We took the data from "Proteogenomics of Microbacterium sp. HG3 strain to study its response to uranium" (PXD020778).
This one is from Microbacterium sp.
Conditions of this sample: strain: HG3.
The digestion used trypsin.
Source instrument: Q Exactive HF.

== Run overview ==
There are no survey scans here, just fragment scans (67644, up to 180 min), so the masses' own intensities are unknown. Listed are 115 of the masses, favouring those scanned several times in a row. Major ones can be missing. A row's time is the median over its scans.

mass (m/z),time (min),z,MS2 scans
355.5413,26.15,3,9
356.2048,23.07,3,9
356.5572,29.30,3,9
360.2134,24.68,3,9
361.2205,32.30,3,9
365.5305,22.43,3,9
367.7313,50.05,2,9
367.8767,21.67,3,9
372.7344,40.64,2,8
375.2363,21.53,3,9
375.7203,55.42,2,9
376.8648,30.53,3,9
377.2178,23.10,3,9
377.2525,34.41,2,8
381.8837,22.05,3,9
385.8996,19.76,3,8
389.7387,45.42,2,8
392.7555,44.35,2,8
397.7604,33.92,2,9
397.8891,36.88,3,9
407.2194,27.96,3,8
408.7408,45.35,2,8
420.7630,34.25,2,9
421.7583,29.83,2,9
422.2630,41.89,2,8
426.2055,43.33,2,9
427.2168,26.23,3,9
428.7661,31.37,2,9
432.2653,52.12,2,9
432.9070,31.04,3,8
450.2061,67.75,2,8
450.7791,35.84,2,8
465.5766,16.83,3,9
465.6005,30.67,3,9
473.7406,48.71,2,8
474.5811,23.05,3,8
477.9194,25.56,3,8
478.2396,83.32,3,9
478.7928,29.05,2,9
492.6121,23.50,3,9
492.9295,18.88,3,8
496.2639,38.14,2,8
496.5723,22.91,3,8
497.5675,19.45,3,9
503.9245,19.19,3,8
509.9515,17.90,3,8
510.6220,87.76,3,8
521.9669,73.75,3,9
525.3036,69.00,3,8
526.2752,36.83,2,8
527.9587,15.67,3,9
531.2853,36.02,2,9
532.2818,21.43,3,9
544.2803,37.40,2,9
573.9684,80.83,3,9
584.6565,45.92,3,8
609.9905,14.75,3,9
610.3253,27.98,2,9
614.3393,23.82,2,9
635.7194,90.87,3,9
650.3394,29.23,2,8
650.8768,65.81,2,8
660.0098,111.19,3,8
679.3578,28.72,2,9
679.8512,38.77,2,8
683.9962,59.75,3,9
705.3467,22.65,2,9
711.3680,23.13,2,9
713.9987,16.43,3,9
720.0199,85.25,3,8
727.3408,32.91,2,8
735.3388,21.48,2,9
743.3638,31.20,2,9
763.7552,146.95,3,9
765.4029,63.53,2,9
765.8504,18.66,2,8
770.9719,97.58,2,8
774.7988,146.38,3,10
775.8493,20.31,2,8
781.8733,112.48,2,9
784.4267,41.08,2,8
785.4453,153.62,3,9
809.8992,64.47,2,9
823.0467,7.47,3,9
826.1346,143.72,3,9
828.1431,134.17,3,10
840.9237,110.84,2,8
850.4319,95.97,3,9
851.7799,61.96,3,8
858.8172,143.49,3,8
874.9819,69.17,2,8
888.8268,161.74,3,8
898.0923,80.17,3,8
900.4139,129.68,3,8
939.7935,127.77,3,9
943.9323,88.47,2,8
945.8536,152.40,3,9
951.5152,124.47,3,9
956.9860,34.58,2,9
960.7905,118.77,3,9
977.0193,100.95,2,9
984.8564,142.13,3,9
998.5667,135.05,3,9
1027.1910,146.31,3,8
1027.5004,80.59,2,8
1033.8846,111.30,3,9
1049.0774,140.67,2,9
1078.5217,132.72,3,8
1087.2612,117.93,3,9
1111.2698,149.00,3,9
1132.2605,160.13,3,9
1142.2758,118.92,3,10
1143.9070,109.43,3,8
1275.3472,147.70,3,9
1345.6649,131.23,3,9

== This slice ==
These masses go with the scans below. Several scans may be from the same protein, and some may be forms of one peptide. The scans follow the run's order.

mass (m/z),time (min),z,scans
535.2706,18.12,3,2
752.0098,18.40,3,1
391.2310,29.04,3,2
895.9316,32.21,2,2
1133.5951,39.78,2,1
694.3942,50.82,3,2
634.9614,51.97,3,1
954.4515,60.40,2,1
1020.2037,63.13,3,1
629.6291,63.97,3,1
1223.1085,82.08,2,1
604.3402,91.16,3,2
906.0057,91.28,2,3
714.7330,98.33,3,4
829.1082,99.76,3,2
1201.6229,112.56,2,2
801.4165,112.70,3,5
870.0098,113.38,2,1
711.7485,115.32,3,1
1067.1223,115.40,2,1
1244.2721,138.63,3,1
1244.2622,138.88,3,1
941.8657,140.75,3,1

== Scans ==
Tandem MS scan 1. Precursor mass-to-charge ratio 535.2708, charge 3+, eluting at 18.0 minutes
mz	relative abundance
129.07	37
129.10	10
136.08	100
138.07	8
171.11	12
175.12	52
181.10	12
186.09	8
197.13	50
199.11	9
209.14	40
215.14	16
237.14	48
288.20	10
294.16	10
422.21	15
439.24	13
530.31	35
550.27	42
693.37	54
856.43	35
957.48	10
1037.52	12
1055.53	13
Proposed peptide: HVGQQPTYYNQIR
ID confidence: confident, 99%
Protein: Glycoside hydrolase family 3 C-terminal domain-containing protein (NMQ05_01810, A0ACD4B782, Microbacterium maritypicum)
What each peak is: 136.08 -> immonium Y; 171.11 -> PT-CO internal; 175.12 -> y1; 181.10 -> PT-H2O internal; 186.09 -> GQ internal; 199.11 -> PT internal; 209.14 -> a2; 237.14 -> b2; 288.20 -> y2; 294.16 -> b3; 422.21 -> b4; 530.31 -> y4; 550.27 -> b5; 693.37 -> y5; 856.43 -> y6; 957.48 -> y7

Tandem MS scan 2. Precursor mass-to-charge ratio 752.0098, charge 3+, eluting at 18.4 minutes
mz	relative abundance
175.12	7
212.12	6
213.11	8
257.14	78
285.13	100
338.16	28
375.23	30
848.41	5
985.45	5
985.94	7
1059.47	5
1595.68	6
Proposed peptide: HFAGYSETQGGRDASEADISR
ID confidence: tentative, 60%
Next best: something else (tentative, 40%)
Protein: Glycoside hydrolase family 3 C-terminal domain-containing protein (NMQ05_01810, A0ACD4B782, Microbacterium maritypicum), if the peptide is right
What each peak is: 175.12 -> y1; 257.14 -> a2; 285.13 -> b2; 338.16 -> b3-H2O; 375.23 -> y3; 848.41 -> y8; 985.45 -> y19++; 985.94 -> y19++ isotope

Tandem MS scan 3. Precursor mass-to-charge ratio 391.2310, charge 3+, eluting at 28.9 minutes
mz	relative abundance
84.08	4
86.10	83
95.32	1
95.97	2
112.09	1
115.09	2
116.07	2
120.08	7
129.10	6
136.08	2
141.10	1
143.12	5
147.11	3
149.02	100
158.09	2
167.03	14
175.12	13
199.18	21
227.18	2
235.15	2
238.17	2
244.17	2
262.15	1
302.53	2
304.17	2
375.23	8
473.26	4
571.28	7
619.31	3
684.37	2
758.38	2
Proposed peptide: LLAVREDLSR
ID confidence: confident, 99%
What each peak is: 86.10 -> immonium L/I; 112.09 -> immonium R-NH3; 158.09 -> y1-NH3; 175.12 -> y1; 199.18 -> a2; 227.18 -> b2; 262.15 -> y2; 375.23 -> y3; 473.26 -> y8++; 619.31 -> y5; 758.38 -> y6-NH3

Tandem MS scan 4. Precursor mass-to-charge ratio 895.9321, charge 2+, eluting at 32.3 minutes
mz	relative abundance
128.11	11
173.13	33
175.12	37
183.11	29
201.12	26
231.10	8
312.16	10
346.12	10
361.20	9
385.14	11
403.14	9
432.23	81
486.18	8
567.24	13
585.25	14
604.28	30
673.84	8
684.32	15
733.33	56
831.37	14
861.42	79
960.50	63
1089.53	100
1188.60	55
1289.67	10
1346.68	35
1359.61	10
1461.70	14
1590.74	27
Proposed peptide: VTEDGTVEVKEGDAWR
ID confidence: confident, 99%
What each peak is: 173.13 -> a2; 175.12 -> y1; 183.11 -> b2-H2O; 201.12 -> b2; 231.10 -> TE internal; 312.16 -> b3-H2O; 346.12 -> TED internal; 361.20 -> y2; 403.14 -> TEDG internal; 432.23 -> y3; 585.25 -> b6-H2O; 604.28 -> y5; 673.84 -> y12++; 684.32 -> b7-H2O; 733.33 -> y6; 831.37 -> b8; 861.42 -> y7; 960.50 -> y8; 1089.53 -> y9; 1188.60 -> y10; 1289.67 -> y11; 1346.68 -> y12; 1359.61 -> b13; 1461.70 -> y13; 1590.74 -> y14

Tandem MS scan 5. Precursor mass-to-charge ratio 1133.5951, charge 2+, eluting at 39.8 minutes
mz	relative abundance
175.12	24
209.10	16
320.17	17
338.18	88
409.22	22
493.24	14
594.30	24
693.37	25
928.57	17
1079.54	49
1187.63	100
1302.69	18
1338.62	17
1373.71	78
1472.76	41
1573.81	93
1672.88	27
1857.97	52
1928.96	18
Proposed peptide: SIHAGQVTVADGSDLAAQKLER
ID confidence: fairly confident, 90%
What each peak is: 175.12 -> y1; 209.10 -> HA internal; 320.17 -> b3-H2O; 338.18 -> b3; 409.22 -> b4; 594.30 -> b6; 693.37 -> b7; 928.57 -> y8; 1079.54 -> b11; 1187.63 -> y11; 1302.69 -> y12; 1338.62 -> b14; 1373.71 -> y13; 1472.76 -> y14; 1573.81 -> y15; 1672.88 -> y16; 1857.97 -> y18

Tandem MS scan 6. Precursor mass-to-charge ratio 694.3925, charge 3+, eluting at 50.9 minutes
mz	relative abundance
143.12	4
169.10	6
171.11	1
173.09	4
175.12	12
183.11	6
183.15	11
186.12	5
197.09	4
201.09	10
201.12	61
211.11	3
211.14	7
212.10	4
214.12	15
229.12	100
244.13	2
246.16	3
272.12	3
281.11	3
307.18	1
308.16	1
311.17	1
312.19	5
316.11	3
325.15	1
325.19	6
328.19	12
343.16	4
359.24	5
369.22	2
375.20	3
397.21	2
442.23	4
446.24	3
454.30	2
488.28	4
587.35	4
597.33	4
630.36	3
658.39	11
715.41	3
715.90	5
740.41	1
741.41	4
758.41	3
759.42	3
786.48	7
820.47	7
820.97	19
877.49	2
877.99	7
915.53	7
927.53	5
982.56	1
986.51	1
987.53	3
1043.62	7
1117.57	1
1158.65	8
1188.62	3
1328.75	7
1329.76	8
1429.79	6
Proposed peptide: VEVNPLTGIDKEKAVEIAR
ID confidence: confident, 99%
What each peak is: 143.12 -> GI-CO internal; 171.11 -> GI internal; 175.12 -> y1; 183.15 -> PL-CO internal; 186.12 -> VN-CO internal; 201.12 -> a2; 211.11 -> b2-H2O; 211.14 -> PL internal; 212.10 -> NP internal; 214.12 -> VN internal; 229.12 -> b2; 244.13 -> DK internal; 246.16 -> y2; 311.17 -> VNP internal; 312.19 -> PLT internal; 325.15 -> EVN-H2O internal; 325.19 -> NPL internal; 328.19 -> b3; 343.16 -> EVN internal; 359.24 -> y3; 369.22 -> PLTG internal; 442.23 -> b4; 488.28 -> y4; 587.35 -> y5; 597.33 -> PLTGID internal; 658.39 -> y6; 715.41 -> y13++; 786.48 -> y7; 820.47 -> y15++; 877.49 -> y16++; 915.53 -> y8; 1043.62 -> y9; 1158.65 -> y10; 1328.75 -> y12; 1329.76 -> y12 isotope; 1429.79 -> y13
Probably co-isolated: AEAEDLQALAAER (2+, m/z 693.85): 272.12 -> b3; 375.20 -> y3; 446.24 -> y4; 630.36 -> y6

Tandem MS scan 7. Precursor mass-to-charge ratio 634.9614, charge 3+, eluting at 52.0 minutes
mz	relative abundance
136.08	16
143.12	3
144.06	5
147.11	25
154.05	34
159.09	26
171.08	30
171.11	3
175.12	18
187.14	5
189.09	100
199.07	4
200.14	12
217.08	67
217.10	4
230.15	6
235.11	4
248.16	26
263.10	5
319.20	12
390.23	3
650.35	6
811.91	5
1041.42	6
Proposed peptide: SEFDWTRPM[Oxidation]SPYAATK
ID confidence: fairly confident, 90%
What each peak is: 136.08 -> immonium Y; 147.11 -> y1; 159.09 -> immonium W; 189.09 -> a2; 199.07 -> b2-H2O; 217.08 -> b2; 230.15 -> y2-H2O; 235.11 -> YA internal; 248.16 -> y2; 263.10 -> FD internal; 319.20 -> y3; 390.23 -> y4; 650.35 -> y6

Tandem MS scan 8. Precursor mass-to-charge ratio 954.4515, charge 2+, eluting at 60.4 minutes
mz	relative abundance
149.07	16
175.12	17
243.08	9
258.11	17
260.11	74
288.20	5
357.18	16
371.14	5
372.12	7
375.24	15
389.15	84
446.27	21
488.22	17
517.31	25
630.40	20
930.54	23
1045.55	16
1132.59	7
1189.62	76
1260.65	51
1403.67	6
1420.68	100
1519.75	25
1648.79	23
Proposed peptide: MQEVC[Carbamidomethyl]AGSDSNVLAASLR
ID confidence: confident, 99%
What each peak is: 175.12 -> y1; 243.08 -> b2-NH3; 258.11 -> QE internal; 260.11 -> b2; 288.20 -> y2; 357.18 -> QEV internal; 371.14 -> b3-H2O; 372.12 -> b3-NH3; 375.24 -> y3; 389.15 -> b3; 446.27 -> y4; 488.22 -> b4; 517.31 -> y5; 630.40 -> y6; 930.54 -> y9; 1045.55 -> y10; 1132.59 -> y11; 1189.62 -> y12; 1260.65 -> y13; 1403.67 -> y14-NH3; 1420.68 -> y14; 1519.75 -> y15; 1648.79 -> y16

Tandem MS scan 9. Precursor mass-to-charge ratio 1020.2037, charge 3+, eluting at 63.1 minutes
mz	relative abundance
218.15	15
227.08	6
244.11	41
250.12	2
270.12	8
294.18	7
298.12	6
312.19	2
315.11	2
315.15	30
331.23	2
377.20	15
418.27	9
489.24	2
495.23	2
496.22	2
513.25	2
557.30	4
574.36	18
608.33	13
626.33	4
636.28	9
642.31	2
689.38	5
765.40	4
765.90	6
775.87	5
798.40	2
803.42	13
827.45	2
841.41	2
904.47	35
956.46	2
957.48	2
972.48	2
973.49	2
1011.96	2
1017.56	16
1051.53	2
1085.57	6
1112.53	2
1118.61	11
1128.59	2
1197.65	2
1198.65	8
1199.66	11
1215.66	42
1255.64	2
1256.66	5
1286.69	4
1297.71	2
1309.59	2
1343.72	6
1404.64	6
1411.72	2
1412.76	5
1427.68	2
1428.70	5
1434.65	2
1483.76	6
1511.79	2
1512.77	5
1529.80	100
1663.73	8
Proposed peptide: unknown

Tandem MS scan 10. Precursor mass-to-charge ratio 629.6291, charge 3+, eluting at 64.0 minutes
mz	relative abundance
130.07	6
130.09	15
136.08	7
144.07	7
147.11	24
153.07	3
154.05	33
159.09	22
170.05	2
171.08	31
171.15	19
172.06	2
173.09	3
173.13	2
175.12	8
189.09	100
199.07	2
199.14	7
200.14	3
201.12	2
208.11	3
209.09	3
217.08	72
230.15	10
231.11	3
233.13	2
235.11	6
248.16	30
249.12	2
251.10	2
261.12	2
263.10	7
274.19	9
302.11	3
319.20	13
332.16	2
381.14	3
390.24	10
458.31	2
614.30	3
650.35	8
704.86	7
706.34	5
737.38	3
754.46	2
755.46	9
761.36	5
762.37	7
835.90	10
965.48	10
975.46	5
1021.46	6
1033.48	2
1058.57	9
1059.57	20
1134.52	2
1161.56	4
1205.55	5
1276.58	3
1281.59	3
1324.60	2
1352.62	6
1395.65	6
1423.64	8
Compared with scan 7, the neutral mass is about 16.00 Da lighter. Recurring here: that scan's b2, y1, y2, y3, y4 and y6.
Proposed peptide: SEFDWTRPMSPYAATK
ID confidence: confident, 99%
What each peak is: 130.09 -> y1-NH3; 136.08 -> immonium Y; 147.11 -> y1; 159.09 -> immonium W; 173.09 -> AT internal; 189.09 -> a2; 199.07 -> b2-H2O; 217.08 -> b2; 230.15 -> y2-H2O; 233.13 -> PY-CO internal; 235.11 -> YA internal; 248.16 -> y2; 261.12 -> PY internal; 263.10 -> FD internal; 302.11 -> DW internal; 319.20 -> y3; 332.16 -> PYA internal; 390.24 -> y4; 650.35 -> y6; 704.86 -> y12++; 737.38 -> y7; 762.37 -> y13++; 835.90 -> y14++; 965.48 -> y9

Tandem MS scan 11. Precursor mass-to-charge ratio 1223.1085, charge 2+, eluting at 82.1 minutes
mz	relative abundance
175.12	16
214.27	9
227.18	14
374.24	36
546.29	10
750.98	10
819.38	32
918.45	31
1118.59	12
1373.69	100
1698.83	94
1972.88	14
Proposed peptide: LIFVC[Carbamidomethyl]NPNNPTGTVVSADELER
ID confidence: fairly confident, 90%
What each peak is: 175.12 -> y1; 227.18 -> b2; 374.24 -> b3; 546.29 -> y4; 819.38 -> y7; 918.45 -> y8; 1118.59 -> y10; 1373.69 -> y13; 1698.83 -> y16; 1972.88 -> y18

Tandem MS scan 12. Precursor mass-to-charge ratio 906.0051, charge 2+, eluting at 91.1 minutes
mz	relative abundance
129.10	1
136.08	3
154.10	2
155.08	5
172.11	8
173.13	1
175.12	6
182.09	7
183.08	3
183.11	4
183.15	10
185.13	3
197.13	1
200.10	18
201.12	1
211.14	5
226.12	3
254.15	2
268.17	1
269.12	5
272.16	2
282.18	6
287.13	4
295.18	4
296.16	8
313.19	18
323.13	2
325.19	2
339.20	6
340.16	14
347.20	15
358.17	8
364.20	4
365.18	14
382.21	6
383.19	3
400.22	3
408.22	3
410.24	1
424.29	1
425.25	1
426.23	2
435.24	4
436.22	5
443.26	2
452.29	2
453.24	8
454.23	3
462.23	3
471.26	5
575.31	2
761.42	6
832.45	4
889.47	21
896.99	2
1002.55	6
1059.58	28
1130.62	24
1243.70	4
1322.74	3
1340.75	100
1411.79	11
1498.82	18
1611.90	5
Proposed peptide: QALSAPIAGLGASVLDATR
ID confidence: confident, 99%
What each peak is: 172.11 -> a2; 173.13 -> LS-CO internal; 175.12 -> y1; 182.09 -> b2-H2O; 183.08 -> b2-NH3; 183.11 -> LS-H2O internal; 183.15 -> PI-CO internal; 185.13 -> AL internal; 200.10 -> b2; 201.12 -> LS internal; 211.14 -> PI internal; 254.15 -> ALS-H2O internal; 272.16 -> ALS internal; 282.18 -> API internal; 295.18 -> b3-H2O; 296.16 -> b3-NH3; 313.19 -> b3; 339.20 -> PIAG internal; 347.20 -> y3; 382.21 -> b4-H2O; 383.19 -> b4-NH3; 400.22 -> b4; 452.29 -> PIAGL internal; 453.24 -> b5-H2O; 454.23 -> b5-NH3; 462.23 -> y4; 471.26 -> b5; 575.31 -> y5; 761.42 -> y7; 832.45 -> y8; 889.47 -> y9; 896.99 -> parent-H2O++; 1002.55 -> y10; 1059.58 -> y11; 1130.62 -> y12; 1243.70 -> y13; 1322.74 -> y14-H2O; 1340.75 -> y14; 1411.79 -> y15; 1498.82 -> y16; 1611.90 -> y17

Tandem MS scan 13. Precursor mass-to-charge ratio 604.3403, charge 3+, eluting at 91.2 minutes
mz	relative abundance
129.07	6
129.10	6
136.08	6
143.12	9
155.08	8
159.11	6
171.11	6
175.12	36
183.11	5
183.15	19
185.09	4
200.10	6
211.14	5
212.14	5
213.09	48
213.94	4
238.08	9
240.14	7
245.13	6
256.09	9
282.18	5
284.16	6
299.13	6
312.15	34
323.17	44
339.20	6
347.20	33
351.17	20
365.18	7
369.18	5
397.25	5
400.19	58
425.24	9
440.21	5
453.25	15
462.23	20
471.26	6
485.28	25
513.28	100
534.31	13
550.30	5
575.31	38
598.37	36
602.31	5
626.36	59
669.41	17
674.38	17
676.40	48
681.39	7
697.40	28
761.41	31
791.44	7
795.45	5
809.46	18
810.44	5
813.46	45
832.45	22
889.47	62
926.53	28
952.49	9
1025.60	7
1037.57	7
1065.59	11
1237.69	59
The same neutral mass as scan 12, in a different charge state and at about the same time. The peaks in common include that scan's b5, y1, y3, y4, y5, y7, y8 and y9.
Proposed peptide: QALSAPIAGLGASVLDATR
ID confidence: confident, 99%
What each peak is: 175.12 -> y1; 200.10 -> b2; 282.18 -> API internal; 339.20 -> PIAG internal; 347.20 -> y3; 453.25 -> b5-H2O; 462.23 -> y4; 471.26 -> b5; 550.30 -> b6-H2O; 575.31 -> y5; 674.38 -> y6; 681.39 -> b7; 697.40 -> y15-H2O++; 761.41 -> y7; 791.44 -> b9-H2O; 809.46 -> b9; 832.45 -> y8; 889.47 -> y9

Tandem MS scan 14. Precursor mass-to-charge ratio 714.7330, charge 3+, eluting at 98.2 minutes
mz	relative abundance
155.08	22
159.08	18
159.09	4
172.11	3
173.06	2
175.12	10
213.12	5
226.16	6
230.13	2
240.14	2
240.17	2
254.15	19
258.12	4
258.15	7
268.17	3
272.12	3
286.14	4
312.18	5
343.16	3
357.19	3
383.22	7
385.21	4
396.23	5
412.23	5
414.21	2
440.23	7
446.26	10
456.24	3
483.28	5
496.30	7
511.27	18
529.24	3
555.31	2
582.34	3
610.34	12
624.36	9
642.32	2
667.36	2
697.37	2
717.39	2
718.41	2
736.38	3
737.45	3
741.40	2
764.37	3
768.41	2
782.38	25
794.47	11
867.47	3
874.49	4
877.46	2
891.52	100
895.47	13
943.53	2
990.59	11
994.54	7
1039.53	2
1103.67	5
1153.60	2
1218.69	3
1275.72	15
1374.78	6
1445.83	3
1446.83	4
Proposed peptide: TGVPGVWAVGDIVPGLQLAHR
ID confidence: confident, 99%
What each peak is: 155.08 -> PG internal; 159.08 -> b2; 159.09 -> immonium W; 173.06 -> GD internal; 175.12 -> y1; 230.13 -> WA-CO internal; 240.14 -> b3-H2O; 254.15 -> GVP internal; 258.12 -> WA internal; 258.15 -> b3; 268.17 -> PGL internal; 272.12 -> VGD internal; 286.14 -> GDI internal; 312.18 -> y2; 343.16 -> AVGD internal; 357.19 -> VWA internal; 383.22 -> y3; 385.21 -> VGDI internal; 396.23 -> PGLQ internal; 414.21 -> GVWA internal; 440.23 -> PGVW internal; 446.26 -> y8++; 496.30 -> y4; 511.27 -> PGVWA internal; 610.34 -> PGVWAV internal; 624.36 -> y5; 697.37 -> b7; 768.41 -> b8; 794.47 -> y7; 867.47 -> b9; 874.49 -> y8-NH3; 891.52 -> y8; 990.59 -> y9; 1039.53 -> b11; 1103.67 -> y10; 1218.69 -> y11; 1275.72 -> y12; 1374.78 -> y13; 1445.83 -> y14; 1446.83 -> y14 isotope

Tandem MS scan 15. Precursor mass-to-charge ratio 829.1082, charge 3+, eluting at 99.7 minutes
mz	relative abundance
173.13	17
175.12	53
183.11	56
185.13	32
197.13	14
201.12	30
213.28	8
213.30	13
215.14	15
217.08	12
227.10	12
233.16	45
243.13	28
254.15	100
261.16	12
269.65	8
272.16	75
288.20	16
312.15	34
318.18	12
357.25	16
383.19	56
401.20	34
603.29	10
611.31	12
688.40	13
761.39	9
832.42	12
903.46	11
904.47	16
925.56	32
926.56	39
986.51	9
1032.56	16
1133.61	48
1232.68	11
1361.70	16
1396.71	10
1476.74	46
Proposed peptide: LSALEPVDAIDEVTKTDLSAELR
ID confidence: confident, 99%
What each peak is: 173.13 -> a2; 175.12 -> y1; 183.11 -> b2-H2O; 185.13 -> AL internal; 197.13 -> PV internal; 201.12 -> b2; 215.14 -> LE-CO internal; 217.08 -> TD internal; 227.10 -> EP internal; 243.13 -> LE internal; 254.15 -> b3-H2O; 272.16 -> b3; 288.20 -> y2; 312.15 -> PVD internal; 383.19 -> PVDA internal; 401.20 -> SALE internal; 611.31 -> PVDAID internal; 688.40 -> y6; 904.47 -> y8; 986.51 -> y18++; 1032.56 -> y9; 1133.61 -> y10; 1232.68 -> y11; 1476.74 -> y13

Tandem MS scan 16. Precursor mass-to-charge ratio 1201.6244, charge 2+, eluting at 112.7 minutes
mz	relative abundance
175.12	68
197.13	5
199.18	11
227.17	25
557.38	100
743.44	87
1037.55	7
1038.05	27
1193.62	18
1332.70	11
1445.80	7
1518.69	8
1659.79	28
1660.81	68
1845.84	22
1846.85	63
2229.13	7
Proposed peptide: NVDGTDREALFAALADADAVLVR
ID confidence: tentative, 60%
Next best: something else (tentative, 40%)
What each peak is: 175.12 -> y1; 557.38 -> y5; 743.44 -> y7; 1037.55 -> y20++; 1659.79 -> b16; 1845.84 -> b18

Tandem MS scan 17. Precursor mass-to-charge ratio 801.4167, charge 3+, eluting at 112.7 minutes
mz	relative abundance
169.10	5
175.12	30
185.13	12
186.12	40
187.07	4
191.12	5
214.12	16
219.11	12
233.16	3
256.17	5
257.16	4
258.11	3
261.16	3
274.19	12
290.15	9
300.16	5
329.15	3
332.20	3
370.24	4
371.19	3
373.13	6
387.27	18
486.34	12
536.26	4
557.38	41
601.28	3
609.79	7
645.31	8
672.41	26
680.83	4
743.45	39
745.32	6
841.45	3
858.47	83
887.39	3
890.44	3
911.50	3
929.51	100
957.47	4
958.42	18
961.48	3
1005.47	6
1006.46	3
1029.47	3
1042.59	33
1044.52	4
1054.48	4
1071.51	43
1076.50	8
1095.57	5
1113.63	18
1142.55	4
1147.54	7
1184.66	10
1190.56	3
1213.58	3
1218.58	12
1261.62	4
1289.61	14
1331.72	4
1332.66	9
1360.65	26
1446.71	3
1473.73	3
Proposed peptide: NVDGTDREALFAALADADAVLVR
ID confidence: confident, 99%
What each peak is: 175.12 -> y1; 185.13 -> AL internal; 186.12 -> a2; 187.07 -> AD internal; 191.12 -> FA-CO internal; 214.12 -> b2; 219.11 -> FA internal; 233.16 -> LF-CO internal; 256.17 -> AAL internal; 257.16 -> y2-NH3; 258.11 -> ADA internal; 261.16 -> LF internal; 274.19 -> y2; 290.15 -> FAA internal; 300.16 -> LAD internal; 329.15 -> b3; 332.20 -> ALF internal; 370.24 -> y3-NH3; 371.19 -> ALAD internal; 373.13 -> ADAD internal; 387.27 -> y3; 486.34 -> y4; 536.26 -> b10++; 557.38 -> y5; 601.28 -> b11-NH3++; 609.79 -> b11++; 645.31 -> b12++; 672.41 -> y6; 680.83 -> b13++; 743.45 -> y7; 841.45 -> y8-NH3; 858.47 -> y8; 887.39 -> b8; 911.50 -> y9-H2O; 929.51 -> y9; 958.42 -> b9; 1042.59 -> y10; 1054.48 -> b10-NH3; 1071.51 -> b10; 1113.63 -> y11; 1184.66 -> y12; 1218.58 -> b11; 1261.62 -> a12; 1289.61 -> b12; 1331.72 -> y13; 1332.66 -> a13; 1360.65 -> b13; 1473.73 -> b14

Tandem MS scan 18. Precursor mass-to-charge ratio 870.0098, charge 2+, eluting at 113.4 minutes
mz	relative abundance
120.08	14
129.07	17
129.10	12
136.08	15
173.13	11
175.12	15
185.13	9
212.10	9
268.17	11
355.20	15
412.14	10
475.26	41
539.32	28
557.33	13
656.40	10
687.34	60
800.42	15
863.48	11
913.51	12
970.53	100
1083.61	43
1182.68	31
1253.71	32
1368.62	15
Proposed peptide: SLTALAVLGLLPDGATAR
ID confidence: confident, 99%
What each peak is: 129.07 -> GA internal; 173.13 -> a2; 175.12 -> y1; 185.13 -> AL internal; 355.20 -> b4-H2O; 475.26 -> y5; 539.32 -> b6-H2O; 557.33 -> b6; 656.40 -> b7; 687.34 -> y7; 800.42 -> y8; 913.51 -> y9; 970.53 -> y10; 1083.61 -> y11; 1182.68 -> y12; 1253.71 -> y13

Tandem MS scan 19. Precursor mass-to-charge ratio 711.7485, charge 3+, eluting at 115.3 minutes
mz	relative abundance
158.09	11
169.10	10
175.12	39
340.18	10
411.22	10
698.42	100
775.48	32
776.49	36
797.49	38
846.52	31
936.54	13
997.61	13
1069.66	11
Proposed peptide: IGVNATVPAIEASLVPELLAR
ID confidence: fairly confident, 90%
What each peak is: 158.09 -> y1-NH3; 169.10 -> PA internal; 175.12 -> y1; 411.22 -> PAIE internal; 698.42 -> y6; 797.49 -> y7; 997.61 -> y9

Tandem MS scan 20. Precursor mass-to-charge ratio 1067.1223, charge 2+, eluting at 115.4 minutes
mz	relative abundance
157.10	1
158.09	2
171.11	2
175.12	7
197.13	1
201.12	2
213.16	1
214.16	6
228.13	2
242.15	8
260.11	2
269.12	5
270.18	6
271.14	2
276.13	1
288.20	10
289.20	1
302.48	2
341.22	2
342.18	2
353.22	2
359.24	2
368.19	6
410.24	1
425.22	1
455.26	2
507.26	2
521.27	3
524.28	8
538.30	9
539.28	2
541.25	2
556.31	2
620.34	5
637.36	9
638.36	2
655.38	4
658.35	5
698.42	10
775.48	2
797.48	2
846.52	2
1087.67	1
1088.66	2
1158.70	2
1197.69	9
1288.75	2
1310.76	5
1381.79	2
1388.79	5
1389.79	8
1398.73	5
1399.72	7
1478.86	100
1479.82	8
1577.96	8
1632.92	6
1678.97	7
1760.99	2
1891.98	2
The same neutral mass as scan 19, at another charge and at about the same time. The peaks in common include scan 19's y1, y6 and y7.
Proposed peptide: IGVNATVPAIEASLVPELLAR
ID confidence: confident, 98%
What each peak is: 157.10 -> GV internal; 158.09 -> y1-NH3; 171.11 -> b2; 175.12 -> y1; 197.13 -> VP internal; 201.12 -> TV internal; 213.16 -> LV internal; 270.18 -> b3; 271.14 -> GVN internal; 342.18 -> GVNA internal; 359.24 -> y3; 455.26 -> b5; 538.30 -> b6-H2O; 539.28 -> b6-NH3; 556.31 -> b6; 637.36 -> b7-H2O; 638.36 -> b7-NH3; 655.38 -> b7; 698.42 -> y6; 797.48 -> y7; 1197.69 -> y11; 1310.76 -> y12; 1381.79 -> y13; 1478.86 -> y14; 1577.96 -> y15; 1678.97 -> y16

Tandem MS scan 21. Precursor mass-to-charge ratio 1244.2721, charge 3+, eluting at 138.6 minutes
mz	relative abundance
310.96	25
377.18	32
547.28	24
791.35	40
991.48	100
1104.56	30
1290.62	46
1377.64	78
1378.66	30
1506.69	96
Proposed peptide: FADGELEQITVDHSVVQELIESGELTVEDAVSDR isolated at M+1
ID confidence: tentative, 55%
Next best: something else (tentative, 45%)
Protein: Serine/threonine protein phosphatase (MLI01_16190, A0A4Y4B8X0, Microbacterium maritypicum), if the peptide is right
What each peak is: 377.18 -> y3; 547.28 -> y5; 791.35 -> y7; 991.48 -> y9; 1104.56 -> y10; 1290.62 -> y12; 1377.64 -> y13; 1506.69 -> y14

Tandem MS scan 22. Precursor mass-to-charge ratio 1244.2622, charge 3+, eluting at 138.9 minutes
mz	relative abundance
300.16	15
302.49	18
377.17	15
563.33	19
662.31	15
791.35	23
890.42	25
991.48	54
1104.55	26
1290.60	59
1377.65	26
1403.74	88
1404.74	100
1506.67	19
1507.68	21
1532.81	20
Proposed peptide: FADGELEQITVDHSVVQELIESGELTVEDAVSDR isolated at M+1
ID confidence: doubtful, 30%
Next best: FADGELEQITVDHSVVQ[Deamidated]ELIESGELTVEDAVSDR (doubtful, 30%); FADGELEQ[Deamidated]ITVDHSVVQELIESGELTVEDAVSDR (doubtful, 30%)
Protein: Serine/threonine protein phosphatase (MLI01_16190, A0A4Y4B8X0, Microbacterium maritypicum)
What each peak is (first sequence): 300.16 -> GEL internal; 377.17 -> y3; 662.31 -> y6; 791.35 -> y7; 890.42 -> y8; 991.48 -> y9; 1104.55 -> y10; 1290.60 -> y12; 1377.65 -> y13; 1506.67 -> y14; 1507.68 -> y14 isotope

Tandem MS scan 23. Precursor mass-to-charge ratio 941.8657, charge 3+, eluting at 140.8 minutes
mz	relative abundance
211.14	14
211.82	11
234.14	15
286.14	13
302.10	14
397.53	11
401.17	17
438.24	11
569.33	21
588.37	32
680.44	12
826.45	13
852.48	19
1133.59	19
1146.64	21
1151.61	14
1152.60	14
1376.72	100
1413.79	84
Proposed peptide: EAAALLAGLQMVAAVPAVSDSGLVAGLISK isolated at M+1
ID confidence: tentative, 60%
Next best: something else (tentative, 40%)
Protein: WYL domain-containing protein (PWF71_08440, A0AAJ5VEC6, Microbacterium maritypicum), if the peptide is right
What each peak is: 234.14 -> y2; 438.24 -> b5-H2O; 569.33 -> b6; 588.37 -> y6; 1146.64 -> y12; 1151.61 -> b12-NH3; 1413.79 -> y15

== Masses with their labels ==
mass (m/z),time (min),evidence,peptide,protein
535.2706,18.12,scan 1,HVGQQPTYYNQIR,Glycoside hydrolase family 3 C-terminal domain-containing protein (A0ACD4B782)
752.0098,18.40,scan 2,HFAGYSETQGGRDASEADISR (uncertain),"Glycoside hydrolase family 3 C-terminal domain-containing protein (A0ACD4B782), if the peptide is right"
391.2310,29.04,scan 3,LLAVREDLSR,-
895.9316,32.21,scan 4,VTEDGTVEVKEGDAWR,-
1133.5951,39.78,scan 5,SIHAGQVTVADGSDLAAQKLER,-
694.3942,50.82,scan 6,VEVNPLTGIDKEKAVEIAR,-
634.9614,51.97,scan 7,SEFDWTRPM[Oxidation]SPYAATK,-
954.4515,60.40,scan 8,MQEVC[Carbamidomethyl]AGSDSNVLAASLR,-
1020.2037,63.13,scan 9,not assigned,-
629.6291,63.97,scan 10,SEFDWTRPMSPYAATK,-
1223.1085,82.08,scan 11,LIFVC[Carbamidomethyl]NPNNPTGTVVSADELER,-
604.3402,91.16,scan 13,QALSAPIAGLGASVLDATR,-
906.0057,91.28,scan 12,QALSAPIAGLGASVLDATR,-
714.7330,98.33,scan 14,TGVPGVWAVGDIVPGLQLAHR,-
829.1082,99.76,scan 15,LSALEPVDAIDEVTKTDLSAELR,-
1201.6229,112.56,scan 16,NVDGTDREALFAALADADAVLVR (uncertain),-
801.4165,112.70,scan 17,NVDGTDREALFAALADADAVLVR,-
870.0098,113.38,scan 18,SLTALAVLGLLPDGATAR,-
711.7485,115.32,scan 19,IGVNATVPAIEASLVPELLAR,-
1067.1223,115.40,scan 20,IGVNATVPAIEASLVPELLAR,-
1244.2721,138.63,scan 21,FADGELEQITVDHSVVQELIESGELTVEDAVSDR isolated at M+1 (uncertain),"Serine/threonine protein phosphatase (A0A4Y4B8X0), if the peptide is right"
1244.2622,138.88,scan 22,FADGELEQITVDHSVVQELIESGELTVEDAVSDR isolated at M+1 (uncertain),Serine/threonine protein phosphatase (A0A4Y4B8X0)
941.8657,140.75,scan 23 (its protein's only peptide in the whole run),EAAALLAGLQMVAAVPAVSDSGLVAGLISK isolated at M+1 (uncertain),"WYL domain-containing protein (A0AAJ5VEC6), if the peptide is right (rests on one peptide)"